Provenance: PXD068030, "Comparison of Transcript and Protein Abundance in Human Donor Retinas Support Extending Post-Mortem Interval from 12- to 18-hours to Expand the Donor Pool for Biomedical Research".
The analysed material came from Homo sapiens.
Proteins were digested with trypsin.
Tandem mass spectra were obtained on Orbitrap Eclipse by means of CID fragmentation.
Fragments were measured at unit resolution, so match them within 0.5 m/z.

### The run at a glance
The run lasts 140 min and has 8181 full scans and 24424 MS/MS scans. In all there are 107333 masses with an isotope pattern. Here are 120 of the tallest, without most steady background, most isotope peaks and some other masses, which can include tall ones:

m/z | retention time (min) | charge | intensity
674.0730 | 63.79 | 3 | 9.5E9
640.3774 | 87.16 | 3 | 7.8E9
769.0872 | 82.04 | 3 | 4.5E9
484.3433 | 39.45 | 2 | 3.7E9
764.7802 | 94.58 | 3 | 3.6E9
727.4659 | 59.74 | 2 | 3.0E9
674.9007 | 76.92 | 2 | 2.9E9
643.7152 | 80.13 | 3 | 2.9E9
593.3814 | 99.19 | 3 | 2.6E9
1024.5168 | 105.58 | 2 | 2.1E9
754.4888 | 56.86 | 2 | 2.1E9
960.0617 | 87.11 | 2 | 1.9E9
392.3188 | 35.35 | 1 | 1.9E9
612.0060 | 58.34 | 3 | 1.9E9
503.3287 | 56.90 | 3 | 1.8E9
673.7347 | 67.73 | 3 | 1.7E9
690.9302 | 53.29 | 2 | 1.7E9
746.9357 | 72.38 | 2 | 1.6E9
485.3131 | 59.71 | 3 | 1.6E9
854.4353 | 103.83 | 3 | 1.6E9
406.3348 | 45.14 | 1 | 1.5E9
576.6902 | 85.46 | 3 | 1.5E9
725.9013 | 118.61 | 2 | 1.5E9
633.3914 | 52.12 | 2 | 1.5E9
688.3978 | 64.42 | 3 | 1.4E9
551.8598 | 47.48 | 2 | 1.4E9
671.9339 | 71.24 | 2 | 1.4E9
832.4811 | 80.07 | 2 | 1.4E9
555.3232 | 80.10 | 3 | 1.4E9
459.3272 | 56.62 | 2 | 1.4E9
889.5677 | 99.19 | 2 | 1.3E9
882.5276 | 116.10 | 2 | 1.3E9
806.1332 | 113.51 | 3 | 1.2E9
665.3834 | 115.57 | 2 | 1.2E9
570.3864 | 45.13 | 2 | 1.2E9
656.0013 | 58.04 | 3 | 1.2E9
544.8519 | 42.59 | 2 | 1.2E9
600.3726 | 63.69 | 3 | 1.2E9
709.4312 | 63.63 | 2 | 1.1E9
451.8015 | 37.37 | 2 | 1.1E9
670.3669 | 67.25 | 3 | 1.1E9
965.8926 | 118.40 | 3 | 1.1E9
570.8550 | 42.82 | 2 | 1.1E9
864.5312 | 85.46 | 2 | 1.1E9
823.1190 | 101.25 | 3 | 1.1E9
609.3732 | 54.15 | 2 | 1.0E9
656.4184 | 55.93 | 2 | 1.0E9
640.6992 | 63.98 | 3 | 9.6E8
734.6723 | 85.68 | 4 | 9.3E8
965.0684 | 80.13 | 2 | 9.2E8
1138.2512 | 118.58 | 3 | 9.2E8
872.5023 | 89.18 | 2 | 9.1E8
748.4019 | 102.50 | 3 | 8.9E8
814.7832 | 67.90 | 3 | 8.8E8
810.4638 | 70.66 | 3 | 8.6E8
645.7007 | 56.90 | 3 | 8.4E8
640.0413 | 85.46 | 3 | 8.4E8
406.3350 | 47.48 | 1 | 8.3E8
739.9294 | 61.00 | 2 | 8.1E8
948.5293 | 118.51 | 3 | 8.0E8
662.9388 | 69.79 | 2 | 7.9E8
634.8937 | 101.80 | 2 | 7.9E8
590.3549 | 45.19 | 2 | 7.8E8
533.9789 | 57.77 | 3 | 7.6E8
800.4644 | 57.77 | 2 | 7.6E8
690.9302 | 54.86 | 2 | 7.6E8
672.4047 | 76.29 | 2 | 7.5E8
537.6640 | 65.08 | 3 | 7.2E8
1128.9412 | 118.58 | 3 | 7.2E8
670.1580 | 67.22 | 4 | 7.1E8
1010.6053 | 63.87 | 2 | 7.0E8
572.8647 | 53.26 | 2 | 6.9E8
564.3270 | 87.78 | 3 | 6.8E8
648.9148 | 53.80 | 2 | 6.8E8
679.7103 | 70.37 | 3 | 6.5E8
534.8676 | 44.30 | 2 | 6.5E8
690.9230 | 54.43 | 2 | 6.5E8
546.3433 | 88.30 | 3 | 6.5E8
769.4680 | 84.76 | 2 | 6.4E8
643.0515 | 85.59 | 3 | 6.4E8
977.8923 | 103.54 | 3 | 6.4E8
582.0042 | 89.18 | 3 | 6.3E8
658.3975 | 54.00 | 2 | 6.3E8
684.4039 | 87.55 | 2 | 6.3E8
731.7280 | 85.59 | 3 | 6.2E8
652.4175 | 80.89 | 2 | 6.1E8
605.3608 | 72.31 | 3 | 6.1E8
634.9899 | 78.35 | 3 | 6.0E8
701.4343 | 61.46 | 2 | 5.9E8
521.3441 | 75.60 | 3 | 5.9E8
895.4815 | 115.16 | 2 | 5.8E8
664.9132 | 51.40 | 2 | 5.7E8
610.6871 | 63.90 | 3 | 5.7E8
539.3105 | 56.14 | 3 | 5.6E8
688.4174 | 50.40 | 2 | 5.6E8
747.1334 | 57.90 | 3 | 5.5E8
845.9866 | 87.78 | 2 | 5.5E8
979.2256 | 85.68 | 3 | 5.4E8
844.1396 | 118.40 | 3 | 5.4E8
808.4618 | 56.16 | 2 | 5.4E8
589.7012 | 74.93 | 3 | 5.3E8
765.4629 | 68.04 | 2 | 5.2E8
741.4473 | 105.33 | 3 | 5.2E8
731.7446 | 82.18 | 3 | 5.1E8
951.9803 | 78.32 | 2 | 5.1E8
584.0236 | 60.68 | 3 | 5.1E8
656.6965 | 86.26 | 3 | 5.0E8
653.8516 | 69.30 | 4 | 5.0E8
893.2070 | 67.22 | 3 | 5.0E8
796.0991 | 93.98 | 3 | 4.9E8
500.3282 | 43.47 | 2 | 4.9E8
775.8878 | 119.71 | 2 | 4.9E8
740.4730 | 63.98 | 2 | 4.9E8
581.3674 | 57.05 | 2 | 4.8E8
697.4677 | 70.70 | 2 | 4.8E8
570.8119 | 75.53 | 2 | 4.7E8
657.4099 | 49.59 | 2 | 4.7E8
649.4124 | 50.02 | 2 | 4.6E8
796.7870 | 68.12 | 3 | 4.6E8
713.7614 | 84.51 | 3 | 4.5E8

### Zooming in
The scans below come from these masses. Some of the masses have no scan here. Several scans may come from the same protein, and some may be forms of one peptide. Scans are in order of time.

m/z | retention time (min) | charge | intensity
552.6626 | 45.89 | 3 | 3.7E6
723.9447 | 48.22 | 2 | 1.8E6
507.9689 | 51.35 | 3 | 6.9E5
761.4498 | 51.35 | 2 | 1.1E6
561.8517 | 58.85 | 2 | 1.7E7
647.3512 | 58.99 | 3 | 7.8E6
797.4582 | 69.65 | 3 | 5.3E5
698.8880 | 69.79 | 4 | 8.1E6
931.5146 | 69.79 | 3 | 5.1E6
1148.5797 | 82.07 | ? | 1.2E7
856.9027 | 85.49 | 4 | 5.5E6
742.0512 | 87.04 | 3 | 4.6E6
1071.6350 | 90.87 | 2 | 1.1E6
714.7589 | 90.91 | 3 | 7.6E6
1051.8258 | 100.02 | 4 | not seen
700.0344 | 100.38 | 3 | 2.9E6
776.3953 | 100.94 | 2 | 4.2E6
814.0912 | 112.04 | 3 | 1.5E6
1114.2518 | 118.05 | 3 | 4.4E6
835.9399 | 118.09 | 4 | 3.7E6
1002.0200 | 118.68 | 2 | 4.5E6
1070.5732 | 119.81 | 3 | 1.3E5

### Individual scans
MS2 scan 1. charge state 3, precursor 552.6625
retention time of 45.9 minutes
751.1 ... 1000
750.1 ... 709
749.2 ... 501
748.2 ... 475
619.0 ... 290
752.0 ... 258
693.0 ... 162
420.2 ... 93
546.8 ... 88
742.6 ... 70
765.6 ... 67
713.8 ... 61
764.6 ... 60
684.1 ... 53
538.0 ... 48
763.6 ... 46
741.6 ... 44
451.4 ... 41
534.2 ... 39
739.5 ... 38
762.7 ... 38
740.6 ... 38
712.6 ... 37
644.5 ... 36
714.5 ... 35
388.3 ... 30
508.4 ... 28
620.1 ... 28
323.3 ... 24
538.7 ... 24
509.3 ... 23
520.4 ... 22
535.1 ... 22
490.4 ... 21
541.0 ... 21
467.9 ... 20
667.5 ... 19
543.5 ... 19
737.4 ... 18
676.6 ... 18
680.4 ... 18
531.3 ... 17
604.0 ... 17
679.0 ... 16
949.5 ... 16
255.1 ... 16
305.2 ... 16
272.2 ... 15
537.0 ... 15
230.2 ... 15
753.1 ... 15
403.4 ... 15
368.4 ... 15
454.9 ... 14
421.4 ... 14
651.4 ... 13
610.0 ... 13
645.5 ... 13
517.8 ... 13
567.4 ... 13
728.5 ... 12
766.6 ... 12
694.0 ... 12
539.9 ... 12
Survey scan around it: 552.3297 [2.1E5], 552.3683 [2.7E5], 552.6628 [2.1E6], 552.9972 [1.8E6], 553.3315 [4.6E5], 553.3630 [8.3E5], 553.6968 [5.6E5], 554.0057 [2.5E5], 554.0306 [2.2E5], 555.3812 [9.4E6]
ID: (tmtpro)-DFLGNTK(tmtpro)PR - good
Source protein: Proton-coupled zinc antiporter SLC30A9, mitochondrial (SLC30A9, Q6PML9)
Peak identities: 420.2 b1, 421.4 b1 13C, 467.9 b6-H2O++, 546.8 precursor-H2O+++, 619.0 y8++, 693.0 b7++, 741.6 b8++

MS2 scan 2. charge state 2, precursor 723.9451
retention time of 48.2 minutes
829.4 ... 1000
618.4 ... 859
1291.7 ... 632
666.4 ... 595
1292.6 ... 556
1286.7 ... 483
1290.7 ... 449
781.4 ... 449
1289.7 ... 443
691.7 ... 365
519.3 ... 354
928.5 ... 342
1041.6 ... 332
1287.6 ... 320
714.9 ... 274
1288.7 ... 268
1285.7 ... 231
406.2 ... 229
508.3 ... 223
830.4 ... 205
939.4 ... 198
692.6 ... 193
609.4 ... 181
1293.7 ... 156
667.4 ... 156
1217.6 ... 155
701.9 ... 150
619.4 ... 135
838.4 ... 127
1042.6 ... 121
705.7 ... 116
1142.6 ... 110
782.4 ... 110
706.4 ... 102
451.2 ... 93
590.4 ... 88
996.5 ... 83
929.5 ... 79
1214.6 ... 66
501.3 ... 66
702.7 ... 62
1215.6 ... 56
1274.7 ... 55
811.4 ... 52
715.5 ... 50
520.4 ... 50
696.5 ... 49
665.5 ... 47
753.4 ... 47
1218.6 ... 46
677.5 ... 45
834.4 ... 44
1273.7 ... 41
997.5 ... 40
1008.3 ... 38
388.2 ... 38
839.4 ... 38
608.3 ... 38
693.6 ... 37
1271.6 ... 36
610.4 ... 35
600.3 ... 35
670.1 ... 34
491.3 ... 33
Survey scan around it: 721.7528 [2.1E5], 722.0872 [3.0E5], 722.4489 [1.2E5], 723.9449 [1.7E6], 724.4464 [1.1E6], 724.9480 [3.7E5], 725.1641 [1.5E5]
ID: (tmtpro)-TLVYGTGK(tmtpro) - firm
Source protein: Oxidation resistance protein 1 (OXR1, Q8N573)
Peak identities: 406.2 b1, 451.2 y1, 501.3 b2-H2O, 508.3 y2, 519.3 b2, 520.4 b2 13C, 590.4 a3, 600.3 b3-H2O, 609.4 y3, 610.4 y3 13C, 618.4 b3, 619.4 b3 13C, 666.4 y4, 667.4 y4 13C, 714.9 precursor-H2O++, 753.4 a4, 781.4 b4, 782.4 b4 13C, 811.4 y5-H2O, 829.4 y5, 830.4 y5 13C, 838.4 b5, 839.4 b5 13C, 928.5 y6, 929.5 y6 13C, 939.4 b6, 996.5 b7, 997.5 b7 13C, 1041.6 y7, 1042.6 y7 13C

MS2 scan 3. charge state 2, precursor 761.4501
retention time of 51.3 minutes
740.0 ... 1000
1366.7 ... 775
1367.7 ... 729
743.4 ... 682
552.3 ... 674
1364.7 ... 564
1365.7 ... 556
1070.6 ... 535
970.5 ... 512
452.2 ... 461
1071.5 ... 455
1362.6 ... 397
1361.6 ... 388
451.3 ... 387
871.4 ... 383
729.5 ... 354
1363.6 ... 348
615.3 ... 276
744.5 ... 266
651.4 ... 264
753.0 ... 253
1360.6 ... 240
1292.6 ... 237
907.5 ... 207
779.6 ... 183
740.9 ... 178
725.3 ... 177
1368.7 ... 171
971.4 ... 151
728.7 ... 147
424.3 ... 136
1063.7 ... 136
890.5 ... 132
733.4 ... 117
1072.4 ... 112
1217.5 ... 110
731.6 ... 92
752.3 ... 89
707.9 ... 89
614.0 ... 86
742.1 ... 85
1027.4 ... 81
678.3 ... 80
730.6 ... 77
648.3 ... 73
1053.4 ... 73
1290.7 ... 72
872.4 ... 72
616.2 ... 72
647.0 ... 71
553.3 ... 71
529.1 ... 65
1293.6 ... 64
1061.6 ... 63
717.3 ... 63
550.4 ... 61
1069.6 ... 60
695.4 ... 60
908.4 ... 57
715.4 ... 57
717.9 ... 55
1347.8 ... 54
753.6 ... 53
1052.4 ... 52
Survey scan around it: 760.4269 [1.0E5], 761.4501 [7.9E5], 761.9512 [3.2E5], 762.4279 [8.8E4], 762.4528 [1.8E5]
ID: (tmtpro)-FYQQVTK(tmtpro) - firm
Source protein: Protein transport protein Sec16A (SEC16A, O15027)
Peak identities: 424.3 a1, 451.3 y1, 452.2 b1, 552.3 y2, 553.3 y2 13C, 615.3 b2, 616.2 b2 13C, 651.4 y3, 715.4 a3, 725.3 b3-H2O, 743.4 b3, 744.5 b3 13C, 752.3 precursor-H2O++, 779.6 y4, 871.4 b4, 872.4 b4 13C, 890.5 y5-NH3, 907.5 y5, 908.4 y5 13C, 970.5 b5, 971.4 b5 13C, 1070.6 y6

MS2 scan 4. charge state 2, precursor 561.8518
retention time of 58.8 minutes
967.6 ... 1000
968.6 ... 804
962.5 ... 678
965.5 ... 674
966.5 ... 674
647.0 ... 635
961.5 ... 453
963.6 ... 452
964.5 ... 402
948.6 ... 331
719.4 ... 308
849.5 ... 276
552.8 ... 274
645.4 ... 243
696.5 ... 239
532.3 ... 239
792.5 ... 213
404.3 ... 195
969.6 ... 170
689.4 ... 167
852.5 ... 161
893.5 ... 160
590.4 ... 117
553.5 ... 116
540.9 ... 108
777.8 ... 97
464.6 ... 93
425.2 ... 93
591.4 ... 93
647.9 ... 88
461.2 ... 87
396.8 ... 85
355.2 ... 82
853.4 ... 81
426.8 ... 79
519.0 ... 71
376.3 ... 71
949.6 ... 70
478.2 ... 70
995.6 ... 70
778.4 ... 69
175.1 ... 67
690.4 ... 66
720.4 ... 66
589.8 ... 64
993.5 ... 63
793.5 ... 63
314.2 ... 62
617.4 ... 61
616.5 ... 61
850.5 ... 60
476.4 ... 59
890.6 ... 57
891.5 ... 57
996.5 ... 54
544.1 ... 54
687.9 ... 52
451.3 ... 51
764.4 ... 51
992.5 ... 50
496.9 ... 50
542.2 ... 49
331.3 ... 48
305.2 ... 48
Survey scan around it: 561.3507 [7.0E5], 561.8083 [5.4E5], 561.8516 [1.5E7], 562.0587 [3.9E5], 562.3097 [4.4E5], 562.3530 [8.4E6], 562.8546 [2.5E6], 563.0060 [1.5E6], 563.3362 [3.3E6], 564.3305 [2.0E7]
ID: (tmtpro)-VQIFGVR - firm
Source protein: 1-phosphatidylinositol 4,5-bisphosphate phosphodiesterase delta-4 (PLCD4, Q9BRC7)
Peak identities: 175.1 y1, 314.2 y3-NH3, 331.3 y3, 376.3 a1, 404.3 b1, 461.2 y4-NH3, 478.2 y4, 532.3 b2, 552.8 precursor-H2O++, 591.4 y5, 617.4 a3, 645.4 b3, 719.4 y6, 720.4 y6 13C, 764.4 a4, 792.5 b4, 793.5 b4 13C, 849.5 b5, 850.5 b5 13C, 948.6 b6, 949.6 b6 13C

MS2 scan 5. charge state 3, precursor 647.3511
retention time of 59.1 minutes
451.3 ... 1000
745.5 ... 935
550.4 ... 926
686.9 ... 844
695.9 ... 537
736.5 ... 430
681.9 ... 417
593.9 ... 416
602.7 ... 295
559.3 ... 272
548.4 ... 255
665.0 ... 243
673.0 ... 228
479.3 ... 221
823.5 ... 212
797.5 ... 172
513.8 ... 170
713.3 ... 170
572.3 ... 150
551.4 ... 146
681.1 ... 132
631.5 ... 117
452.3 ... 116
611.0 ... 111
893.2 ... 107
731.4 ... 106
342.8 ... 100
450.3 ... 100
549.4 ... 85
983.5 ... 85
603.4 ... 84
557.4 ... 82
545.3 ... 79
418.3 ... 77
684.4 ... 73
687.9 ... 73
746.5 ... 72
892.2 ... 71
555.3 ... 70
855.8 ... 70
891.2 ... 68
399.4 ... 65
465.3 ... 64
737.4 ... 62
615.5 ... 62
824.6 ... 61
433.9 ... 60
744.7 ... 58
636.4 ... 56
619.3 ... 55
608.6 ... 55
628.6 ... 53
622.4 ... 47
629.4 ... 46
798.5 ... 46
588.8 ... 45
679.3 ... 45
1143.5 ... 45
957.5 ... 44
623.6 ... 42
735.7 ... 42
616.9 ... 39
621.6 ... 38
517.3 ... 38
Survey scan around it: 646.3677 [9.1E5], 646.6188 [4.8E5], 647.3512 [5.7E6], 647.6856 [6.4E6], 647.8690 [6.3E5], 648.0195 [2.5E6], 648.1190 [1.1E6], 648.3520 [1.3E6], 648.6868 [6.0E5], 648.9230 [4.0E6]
ID: (tmtpro)-LHEIC(cam)C(cam)SWVK(tmtpro) - firm
Source protein: Protein phosphatase 1E (PPM1E, Q8WY54)
Peak identities: 342.8 b3++, 399.4 b4++, 418.3 b1, 451.3 y1, 452.3 y1 13C, 479.3 b5++, 550.4 y2, 551.4 y2 13C, 555.3 b2, 559.3 b6++, 572.3 y6++, 593.9 b7-H2O++, 602.7 b7++, 684.4 b3, 686.9 b8-H2O++, 695.9 b8++, 736.5 y3, 737.4 y3 13C, 745.5 b9++, 797.5 b4, 798.5 b4 13C, 823.5 y4, 824.6 y4 13C, 957.5 b5, 983.5 y5, 1143.5 y6

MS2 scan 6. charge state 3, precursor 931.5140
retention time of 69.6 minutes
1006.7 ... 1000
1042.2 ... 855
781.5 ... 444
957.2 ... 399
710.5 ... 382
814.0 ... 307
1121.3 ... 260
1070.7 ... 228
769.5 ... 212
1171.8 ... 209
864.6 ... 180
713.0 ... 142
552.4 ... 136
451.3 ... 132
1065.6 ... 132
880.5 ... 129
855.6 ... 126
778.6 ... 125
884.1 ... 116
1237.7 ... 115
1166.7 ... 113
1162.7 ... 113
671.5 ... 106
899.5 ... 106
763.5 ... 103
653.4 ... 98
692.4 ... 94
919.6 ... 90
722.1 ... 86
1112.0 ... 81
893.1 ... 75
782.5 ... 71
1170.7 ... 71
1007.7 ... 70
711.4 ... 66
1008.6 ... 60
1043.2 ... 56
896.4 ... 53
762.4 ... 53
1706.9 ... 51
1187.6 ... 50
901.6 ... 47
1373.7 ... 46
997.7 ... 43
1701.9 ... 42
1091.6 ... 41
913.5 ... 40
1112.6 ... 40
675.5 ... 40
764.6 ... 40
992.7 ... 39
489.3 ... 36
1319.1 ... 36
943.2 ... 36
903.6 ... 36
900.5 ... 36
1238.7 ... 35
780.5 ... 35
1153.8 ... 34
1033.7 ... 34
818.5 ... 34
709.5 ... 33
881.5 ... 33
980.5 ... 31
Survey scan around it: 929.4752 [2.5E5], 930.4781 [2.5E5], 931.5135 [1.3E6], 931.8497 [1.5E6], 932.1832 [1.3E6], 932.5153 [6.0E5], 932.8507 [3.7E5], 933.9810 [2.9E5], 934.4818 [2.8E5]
ID: (tmtpro)-C(cam)LAIHPDMVTIATGQVAGTTK(tmtpro) - firm
Source protein: Echinoderm microtubule-associated protein-like 2 (EML2, O95834)
Peak identities: 451.3 y1, 552.4 y2, 653.4 y3, 671.5 b9++, 692.4 y4-H2O, 710.5 y4, 711.4 y4 13C, 713.0 b10-H2O++, 722.1 b10++, 762.4 b4, 763.5 y5-H2O, 764.6 y5-H2O 13C, 769.5 b11-H2O++, 778.6 b11++, 781.5 y5, 782.5 y5 13C, 814.0 b12++, 855.6 b13-H2O++, 864.6 b13++, 880.5 y6, 884.1 b14-H2O++, 893.1 b14++, 899.5 b5, 900.5 b5 13C, 957.2 b15++, 997.7 b16-H2O++, 1006.7 b16++, 1042.2 b17++, 1065.6 y8, 1070.7 b18++, 1121.3 b19++, 1162.7 b20-H2O++, 1166.7 y9, 1171.8 b20++, 1237.7 y10, 1238.7 y10 13C

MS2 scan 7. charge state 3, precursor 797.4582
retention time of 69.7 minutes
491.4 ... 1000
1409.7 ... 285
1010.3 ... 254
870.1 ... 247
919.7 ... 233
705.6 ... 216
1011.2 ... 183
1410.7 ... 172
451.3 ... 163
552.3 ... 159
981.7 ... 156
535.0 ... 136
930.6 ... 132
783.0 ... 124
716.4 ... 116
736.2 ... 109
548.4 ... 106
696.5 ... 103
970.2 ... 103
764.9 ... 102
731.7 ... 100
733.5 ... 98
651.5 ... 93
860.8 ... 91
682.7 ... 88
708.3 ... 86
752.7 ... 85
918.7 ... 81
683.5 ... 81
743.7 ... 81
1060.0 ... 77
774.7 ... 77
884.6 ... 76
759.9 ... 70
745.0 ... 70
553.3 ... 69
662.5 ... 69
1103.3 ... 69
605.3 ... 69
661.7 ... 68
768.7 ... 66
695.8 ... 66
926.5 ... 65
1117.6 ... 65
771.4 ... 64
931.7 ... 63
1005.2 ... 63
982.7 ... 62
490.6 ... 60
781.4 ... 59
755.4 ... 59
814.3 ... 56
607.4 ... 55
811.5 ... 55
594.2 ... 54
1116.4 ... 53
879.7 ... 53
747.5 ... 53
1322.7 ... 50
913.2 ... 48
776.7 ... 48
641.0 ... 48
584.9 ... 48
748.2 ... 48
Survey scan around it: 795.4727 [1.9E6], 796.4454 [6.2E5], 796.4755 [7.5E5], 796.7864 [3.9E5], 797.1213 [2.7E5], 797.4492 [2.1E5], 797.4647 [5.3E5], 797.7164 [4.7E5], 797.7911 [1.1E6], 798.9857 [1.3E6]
ID: (tmtpro)-QSSTPGSLFLSPPAPAPK(tmtpro) - firm
Source protein: Serine/threonine-protein kinase WNK1 (WNK1, Q9H4A3)
Peak identities: 451.3 y1, 491.4 y7++, 535.0 y8++, 548.4 y2, 605.3 b9++, 607.4 b3, 696.5 b11-H2O++, 705.6 b11++, 708.3 b4, 716.4 y4, 745.0 b12-H2O++, 764.9 y12++, 884.6 y6, 981.7 y7, 982.7 y7 13C, 1322.7 b10, 1409.7 b11, 1410.7 b11 13C

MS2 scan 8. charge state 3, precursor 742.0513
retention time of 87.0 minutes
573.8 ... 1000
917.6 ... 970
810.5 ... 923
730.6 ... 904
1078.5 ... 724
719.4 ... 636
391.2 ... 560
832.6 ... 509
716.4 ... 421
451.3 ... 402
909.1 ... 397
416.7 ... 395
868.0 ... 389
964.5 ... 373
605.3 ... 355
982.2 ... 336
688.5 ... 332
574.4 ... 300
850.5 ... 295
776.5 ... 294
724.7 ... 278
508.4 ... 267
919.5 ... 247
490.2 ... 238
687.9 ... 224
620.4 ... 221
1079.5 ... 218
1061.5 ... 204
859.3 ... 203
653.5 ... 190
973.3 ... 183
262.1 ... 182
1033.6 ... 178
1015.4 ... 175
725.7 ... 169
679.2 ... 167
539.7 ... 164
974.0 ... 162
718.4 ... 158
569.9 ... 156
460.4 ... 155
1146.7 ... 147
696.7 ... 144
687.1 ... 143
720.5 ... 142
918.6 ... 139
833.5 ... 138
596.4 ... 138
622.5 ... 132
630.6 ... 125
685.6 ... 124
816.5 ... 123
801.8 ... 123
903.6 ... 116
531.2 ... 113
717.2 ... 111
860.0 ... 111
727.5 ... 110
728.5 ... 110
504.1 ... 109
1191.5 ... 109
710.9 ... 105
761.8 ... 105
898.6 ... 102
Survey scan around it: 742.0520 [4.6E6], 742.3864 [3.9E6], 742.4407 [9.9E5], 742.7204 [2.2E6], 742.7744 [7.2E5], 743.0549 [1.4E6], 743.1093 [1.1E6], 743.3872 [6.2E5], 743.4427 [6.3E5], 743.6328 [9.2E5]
ID: (tmtpro)-LAMVLSNLNNNMDVESR - firm
Source protein: Protein transport protein Sec16A (SEC16A, O15027)
Peak identities: 262.1 y2, 391.2 y3, 490.2 y4, 539.7 y9++, 573.8 b8++, 596.4 y10++, 605.3 y5, 620.4 b3, 653.5 y11++, 687.9 b10++ or y12-H2O++, 696.7 y12++, 719.4 b4, 720.5 b4 13C, 810.5 b12++, 832.6 b5, 833.5 b5 13C, 850.5 y7, 868.0 b13++, 917.6 b14++, 919.5 b6, 964.5 y8, 982.2 b15++, 1033.6 b7, 1061.5 y9-NH3, 1078.5 y9, 1079.5 y9 13C, 1146.7 b8, 1191.5 y10

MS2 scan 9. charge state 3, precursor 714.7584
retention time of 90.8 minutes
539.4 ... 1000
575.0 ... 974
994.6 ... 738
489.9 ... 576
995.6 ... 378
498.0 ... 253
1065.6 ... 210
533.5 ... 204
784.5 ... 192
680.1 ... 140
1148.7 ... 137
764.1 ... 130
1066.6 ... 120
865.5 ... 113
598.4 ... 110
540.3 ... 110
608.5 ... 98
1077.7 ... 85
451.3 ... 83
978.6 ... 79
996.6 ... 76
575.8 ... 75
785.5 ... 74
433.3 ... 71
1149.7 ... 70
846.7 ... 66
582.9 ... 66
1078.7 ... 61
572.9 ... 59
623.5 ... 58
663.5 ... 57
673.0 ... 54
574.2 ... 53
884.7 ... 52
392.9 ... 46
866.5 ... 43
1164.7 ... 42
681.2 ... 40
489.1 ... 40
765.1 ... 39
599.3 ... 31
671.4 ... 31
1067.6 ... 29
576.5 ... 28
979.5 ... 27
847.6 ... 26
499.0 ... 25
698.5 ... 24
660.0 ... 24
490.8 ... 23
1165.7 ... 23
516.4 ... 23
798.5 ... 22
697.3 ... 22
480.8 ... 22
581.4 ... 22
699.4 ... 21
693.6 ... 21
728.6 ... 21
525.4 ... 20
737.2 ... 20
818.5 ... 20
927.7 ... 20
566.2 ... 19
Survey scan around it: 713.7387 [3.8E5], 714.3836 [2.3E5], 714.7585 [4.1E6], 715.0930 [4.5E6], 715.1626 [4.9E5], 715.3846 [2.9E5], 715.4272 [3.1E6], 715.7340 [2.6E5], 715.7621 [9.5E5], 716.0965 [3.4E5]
ID: (tmtpro)-EFVGQLVAPLPLGTGALR - firm
Source protein: von Willebrand factor A domain-containing protein 1 (VWA1, Q6PCB0)
Peak identities: 489.9 b6++, 498.0 y10++, 533.5 y11++, 539.4 b7++, 575.0 b8++, 581.4 b2, 582.9 y12++, 623.5 b9++, 680.1 b10++, 728.6 b11++, 784.5 y8, 785.5 y8 13C, 865.5 b5, 866.5 b5 13C, 978.6 b6, 979.5 b6 13C, 994.6 y10, 995.6 y10 13C, 1065.6 y11, 1066.6 y11 13C, 1077.7 b7, 1078.7 b7 13C, 1148.7 b8, 1149.7 b8 13C, 1164.7 y12, 1165.7 y12 13C

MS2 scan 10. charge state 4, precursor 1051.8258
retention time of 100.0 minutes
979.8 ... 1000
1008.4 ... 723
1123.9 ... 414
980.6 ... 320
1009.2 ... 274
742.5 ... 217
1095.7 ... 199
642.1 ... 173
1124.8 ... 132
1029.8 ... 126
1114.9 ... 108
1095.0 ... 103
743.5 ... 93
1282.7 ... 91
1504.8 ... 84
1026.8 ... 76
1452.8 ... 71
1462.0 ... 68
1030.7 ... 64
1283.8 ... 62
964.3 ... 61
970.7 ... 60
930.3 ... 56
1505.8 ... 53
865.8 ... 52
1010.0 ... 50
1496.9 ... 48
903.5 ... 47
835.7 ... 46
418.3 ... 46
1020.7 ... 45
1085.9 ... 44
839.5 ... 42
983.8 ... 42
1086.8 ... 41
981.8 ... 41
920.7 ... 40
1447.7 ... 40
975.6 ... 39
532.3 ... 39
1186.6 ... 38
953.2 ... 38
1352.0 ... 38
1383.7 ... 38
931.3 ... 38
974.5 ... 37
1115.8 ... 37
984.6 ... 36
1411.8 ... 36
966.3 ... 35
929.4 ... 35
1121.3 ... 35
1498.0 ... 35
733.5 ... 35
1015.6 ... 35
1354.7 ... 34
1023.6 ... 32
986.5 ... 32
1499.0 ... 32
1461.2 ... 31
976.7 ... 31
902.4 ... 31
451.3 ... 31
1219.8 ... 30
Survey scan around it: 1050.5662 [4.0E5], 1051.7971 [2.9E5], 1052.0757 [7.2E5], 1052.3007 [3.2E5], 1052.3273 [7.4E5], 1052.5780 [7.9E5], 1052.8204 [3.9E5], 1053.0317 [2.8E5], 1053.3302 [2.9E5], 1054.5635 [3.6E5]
ID: (tmtpro)-INPLPGGRN(deam)FSGTASTSLLGPPPGLLTPPVATELSQNAR with an M+1 precursor - fair; (tmtpro)-INPLPGGRNFSGTASTSLLGPPPGLLTPPVATELSQN(deam)AR with an M+1 precursor - speculative
Source protein: Cell cycle and apoptosis regulator protein 2 (CCAR2, Q8N163)
Peak identities (best match): 418.3 b1, 532.3 b2, 642.1 y12++, 742.5 b4, 743.5 b4 13C, 839.5 b5, 979.8 y19++, 1008.4 y20++, 1029.8 b18-H2O++, 1095.0 b19++, 1114.9 b20-H2O++, 1121.3 y22++, 1123.9 b20++, 1282.7 y12, 1283.8 y12 13C, 1383.7 y13, 1496.9 y14, 1498.0 y14 13C

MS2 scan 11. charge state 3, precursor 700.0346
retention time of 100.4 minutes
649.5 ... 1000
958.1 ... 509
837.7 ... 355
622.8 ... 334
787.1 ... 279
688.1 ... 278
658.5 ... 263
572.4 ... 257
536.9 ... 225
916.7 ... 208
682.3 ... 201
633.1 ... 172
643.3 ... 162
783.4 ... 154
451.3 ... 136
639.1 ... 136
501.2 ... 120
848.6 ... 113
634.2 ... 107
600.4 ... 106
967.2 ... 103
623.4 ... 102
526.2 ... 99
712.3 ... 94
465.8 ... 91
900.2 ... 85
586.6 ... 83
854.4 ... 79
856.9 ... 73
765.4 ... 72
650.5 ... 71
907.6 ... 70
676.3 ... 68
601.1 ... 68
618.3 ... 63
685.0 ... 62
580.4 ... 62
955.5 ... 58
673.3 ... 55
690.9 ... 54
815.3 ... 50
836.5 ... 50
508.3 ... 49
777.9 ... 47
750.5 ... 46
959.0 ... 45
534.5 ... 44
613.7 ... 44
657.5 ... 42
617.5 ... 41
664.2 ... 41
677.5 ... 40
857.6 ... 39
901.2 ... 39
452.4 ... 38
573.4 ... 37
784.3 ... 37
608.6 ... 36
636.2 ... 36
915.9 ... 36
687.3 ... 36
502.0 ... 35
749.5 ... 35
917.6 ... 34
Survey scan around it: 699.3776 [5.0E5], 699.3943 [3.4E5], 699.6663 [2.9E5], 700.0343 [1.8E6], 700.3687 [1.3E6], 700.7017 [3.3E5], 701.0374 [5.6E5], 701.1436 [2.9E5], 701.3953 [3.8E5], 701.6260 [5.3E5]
ID: (tmtpro)-QAAAAAAAAAATAAWTGTTF - good
Source protein: Zinc finger RNA-binding protein (ZFR, Q96KR1)
Peak identities: 508.3 y5-H2O, 526.2 y5, 536.9 b10++, 572.4 b11++, 622.8 b12++, 649.5 b13-H2O++, 658.5 b13++, 712.3 y6, 783.4 y7, 784.3 y7 13C, 787.1 b15++, 837.7 b16++, 854.4 y8, 916.7 b18++, 955.5 y9, 958.1 b19-H2O++, 967.2 b19++

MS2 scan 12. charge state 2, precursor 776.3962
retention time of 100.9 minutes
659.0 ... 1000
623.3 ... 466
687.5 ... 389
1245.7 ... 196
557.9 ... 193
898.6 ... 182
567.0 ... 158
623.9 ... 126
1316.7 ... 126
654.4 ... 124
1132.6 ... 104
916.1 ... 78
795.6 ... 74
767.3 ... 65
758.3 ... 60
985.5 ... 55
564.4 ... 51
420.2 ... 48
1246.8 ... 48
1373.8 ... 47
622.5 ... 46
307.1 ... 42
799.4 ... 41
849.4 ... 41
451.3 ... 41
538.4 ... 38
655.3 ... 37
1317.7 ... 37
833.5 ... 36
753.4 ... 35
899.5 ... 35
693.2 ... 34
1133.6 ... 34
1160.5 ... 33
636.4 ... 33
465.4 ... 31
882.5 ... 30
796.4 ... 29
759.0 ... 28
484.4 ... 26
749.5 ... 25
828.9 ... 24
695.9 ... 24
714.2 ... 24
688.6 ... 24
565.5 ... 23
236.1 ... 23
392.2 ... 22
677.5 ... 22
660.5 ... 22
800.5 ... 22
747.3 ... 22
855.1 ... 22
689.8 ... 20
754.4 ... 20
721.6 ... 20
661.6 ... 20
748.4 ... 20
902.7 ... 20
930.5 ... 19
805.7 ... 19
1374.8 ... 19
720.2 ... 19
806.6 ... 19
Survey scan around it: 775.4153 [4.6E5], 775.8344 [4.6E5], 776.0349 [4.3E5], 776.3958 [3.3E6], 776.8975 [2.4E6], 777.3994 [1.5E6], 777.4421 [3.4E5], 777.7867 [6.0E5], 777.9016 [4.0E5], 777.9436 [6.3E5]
ID: (tmtpro)-SPFYVSFLAGC(cam) - firm
Source protein: Mitochondrial glutamate carrier 1 (SLC25A22, Q9H936)
Peak identities: 236.1 y2, 307.1 y3, 392.2 b1, 420.2 y4, 654.4 y6, 655.3 y6 13C, 753.4 y7, 754.4 y7 13C, 799.4 b4, 800.5 b4 13C, 898.6 b5, 899.5 b5 13C, 985.5 b6, 1132.6 b7, 1133.6 b7 13C, 1160.5 y10, 1245.7 b8, 1246.8 b8 13C, 1316.7 b9, 1317.7 b9 13C, 1373.8 b10, 1374.8 b10 13C

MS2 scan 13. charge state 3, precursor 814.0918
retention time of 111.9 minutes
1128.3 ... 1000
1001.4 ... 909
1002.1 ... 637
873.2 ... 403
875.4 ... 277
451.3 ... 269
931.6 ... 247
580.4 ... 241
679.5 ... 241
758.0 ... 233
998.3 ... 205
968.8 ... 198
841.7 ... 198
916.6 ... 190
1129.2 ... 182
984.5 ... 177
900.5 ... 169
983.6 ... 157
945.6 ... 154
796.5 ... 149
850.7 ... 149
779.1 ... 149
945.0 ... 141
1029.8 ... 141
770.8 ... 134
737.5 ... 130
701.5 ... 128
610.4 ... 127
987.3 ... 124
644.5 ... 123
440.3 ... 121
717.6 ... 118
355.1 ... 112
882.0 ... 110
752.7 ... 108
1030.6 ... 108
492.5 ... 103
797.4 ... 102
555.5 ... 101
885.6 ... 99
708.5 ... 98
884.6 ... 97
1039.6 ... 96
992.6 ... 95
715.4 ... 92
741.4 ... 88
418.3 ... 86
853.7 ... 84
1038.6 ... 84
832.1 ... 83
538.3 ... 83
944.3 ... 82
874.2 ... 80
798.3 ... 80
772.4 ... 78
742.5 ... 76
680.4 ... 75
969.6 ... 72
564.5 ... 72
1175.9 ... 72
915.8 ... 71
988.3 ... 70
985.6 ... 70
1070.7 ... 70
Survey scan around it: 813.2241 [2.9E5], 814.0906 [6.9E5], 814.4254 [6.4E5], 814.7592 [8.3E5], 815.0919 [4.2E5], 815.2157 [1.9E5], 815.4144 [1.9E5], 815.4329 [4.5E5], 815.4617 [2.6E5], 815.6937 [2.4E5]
ID: (tmtpro)-IVGYFVSGC(cam)DPSIMGIGPVPA - good
Source protein: 3-ketoacyl-CoA thiolase, mitochondrial (ACAA2, P42765)
Peak identities: 418.3 b1, 440.3 y5, 564.5 b8++, 610.4 y7, 737.5 b4, 741.4 y8, 850.7 b13++, 884.6 b5, 915.8 b14++, 983.6 b6, 1001.4 b16++, 1029.8 b17++, 1038.6 y11, 1070.7 b7, 1175.9 b20++

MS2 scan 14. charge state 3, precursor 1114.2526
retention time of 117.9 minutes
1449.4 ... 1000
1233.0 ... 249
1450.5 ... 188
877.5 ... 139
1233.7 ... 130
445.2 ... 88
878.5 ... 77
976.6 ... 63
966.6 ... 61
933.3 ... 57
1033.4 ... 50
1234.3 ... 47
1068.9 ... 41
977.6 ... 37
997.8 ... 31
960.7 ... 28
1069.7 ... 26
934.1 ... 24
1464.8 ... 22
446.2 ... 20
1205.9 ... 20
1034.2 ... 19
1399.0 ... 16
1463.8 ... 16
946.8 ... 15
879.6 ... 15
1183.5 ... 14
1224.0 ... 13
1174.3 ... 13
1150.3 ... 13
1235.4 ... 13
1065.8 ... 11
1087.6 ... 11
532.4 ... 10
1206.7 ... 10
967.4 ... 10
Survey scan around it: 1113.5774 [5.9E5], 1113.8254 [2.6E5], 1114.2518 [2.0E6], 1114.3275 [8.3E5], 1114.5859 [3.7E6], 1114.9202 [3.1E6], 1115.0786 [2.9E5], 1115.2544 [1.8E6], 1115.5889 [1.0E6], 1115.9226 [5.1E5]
ID: (tmtpro)-QFVQWDELLC(cam)QLEAATQVK(tmtpro)PAEE - good
Source protein: Dynactin subunit 3 (DCTN3, O75935)
Peak identities: 445.2 y4, 446.2 y4 13C, 877.5 y5, 878.5 y5 13C, 933.3 b12++, 997.8 b13++, 1033.4 b14++, 1068.9 b15++, 1233.0 b18++, 1463.8 b9

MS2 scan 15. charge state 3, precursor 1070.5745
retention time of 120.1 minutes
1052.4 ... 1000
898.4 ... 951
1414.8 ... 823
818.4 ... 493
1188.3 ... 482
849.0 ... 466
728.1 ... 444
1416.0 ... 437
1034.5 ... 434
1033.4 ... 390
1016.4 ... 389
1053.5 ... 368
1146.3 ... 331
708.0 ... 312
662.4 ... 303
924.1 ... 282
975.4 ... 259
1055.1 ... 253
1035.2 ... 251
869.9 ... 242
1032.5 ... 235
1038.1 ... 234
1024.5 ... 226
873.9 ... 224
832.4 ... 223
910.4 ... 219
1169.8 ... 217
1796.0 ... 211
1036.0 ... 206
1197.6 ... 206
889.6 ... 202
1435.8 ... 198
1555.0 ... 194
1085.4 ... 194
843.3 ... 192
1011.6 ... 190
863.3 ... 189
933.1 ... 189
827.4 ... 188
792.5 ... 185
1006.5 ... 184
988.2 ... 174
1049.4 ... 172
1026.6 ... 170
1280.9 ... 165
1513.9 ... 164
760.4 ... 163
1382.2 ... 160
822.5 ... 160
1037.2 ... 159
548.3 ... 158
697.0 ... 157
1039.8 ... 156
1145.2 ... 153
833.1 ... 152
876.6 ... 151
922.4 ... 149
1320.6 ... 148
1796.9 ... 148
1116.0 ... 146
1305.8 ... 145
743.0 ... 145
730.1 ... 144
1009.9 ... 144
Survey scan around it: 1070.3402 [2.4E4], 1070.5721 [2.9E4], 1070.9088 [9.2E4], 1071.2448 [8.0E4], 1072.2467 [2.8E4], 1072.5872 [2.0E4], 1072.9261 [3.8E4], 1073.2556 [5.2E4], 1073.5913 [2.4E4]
ID: no reliable match

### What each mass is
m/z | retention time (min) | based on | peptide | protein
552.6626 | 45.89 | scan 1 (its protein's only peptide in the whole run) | (tmtpro)-DFLGNTK(tmtpro)PR | SLC30A9 (rests on one peptide)
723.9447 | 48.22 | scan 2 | (tmtpro)-TLVYGTGK(tmtpro) | OXR1
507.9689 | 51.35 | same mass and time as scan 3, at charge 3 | (tmtpro)-FYQQVTK(tmtpro) | SEC16A
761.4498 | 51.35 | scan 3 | (tmtpro)-FYQQVTK(tmtpro) | SEC16A
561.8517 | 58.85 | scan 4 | (tmtpro)-VQIFGVR | PLCD4
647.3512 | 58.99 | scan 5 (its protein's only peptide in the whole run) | (tmtpro)-LHEIC(cam)C(cam)SWVK(tmtpro) | PPM1E (rests on one peptide)
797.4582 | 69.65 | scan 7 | (tmtpro)-QSSTPGSLFLSPPAPAPK(tmtpro) | WNK1
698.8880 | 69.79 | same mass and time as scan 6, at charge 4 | (tmtpro)-C(cam)LAIHPDMVTIATGQVAGTTK(tmtpro) | EML2
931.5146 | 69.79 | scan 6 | (tmtpro)-C(cam)LAIHPDMVTIATGQVAGTTK(tmtpro) | EML2
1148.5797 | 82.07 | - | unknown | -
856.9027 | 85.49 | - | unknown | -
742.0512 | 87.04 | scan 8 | (tmtpro)-LAMVLSNLNNNMDVESR | SEC16A
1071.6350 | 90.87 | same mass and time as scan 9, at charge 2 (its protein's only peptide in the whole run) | (tmtpro)-EFVGQLVAPLPLGTGALR | VWA1 (rests on one peptide)
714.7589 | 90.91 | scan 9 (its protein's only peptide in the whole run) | (tmtpro)-EFVGQLVAPLPLGTGALR | VWA1 (rests on one peptide)
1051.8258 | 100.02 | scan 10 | (tmtpro)-INPLPGGRN(deam)FSGTASTSLLGPPPGLLTPPVATELSQNAR with an M+1 precursor (uncertain) | CCAR2
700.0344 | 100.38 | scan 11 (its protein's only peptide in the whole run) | (tmtpro)-QAAAAAAAAAATAAWTGTTF | ZFR (rests on one peptide)
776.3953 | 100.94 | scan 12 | (tmtpro)-SPFYVSFLAGC(cam) | SLC25A22
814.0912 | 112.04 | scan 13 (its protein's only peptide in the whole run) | (tmtpro)-IVGYFVSGC(cam)DPSIMGIGPVPA | ACAA2 (rests on one peptide)
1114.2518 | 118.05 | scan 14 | (tmtpro)-QFVQWDELLC(cam)QLEAATQVK(tmtpro)PAEE | DCTN3
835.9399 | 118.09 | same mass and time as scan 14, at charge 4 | (tmtpro)-QFVQWDELLC(cam)QLEAATQVK(tmtpro)PAEE | DCTN3
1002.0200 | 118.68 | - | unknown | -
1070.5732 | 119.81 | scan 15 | unknown | -

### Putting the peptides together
- Scans 3 and 8: 2 peptides of Protein transport protein Sec16A (SEC16A, O15027). These scans cover residues 1040-1046 and 1705-1721 of its 2357 residues.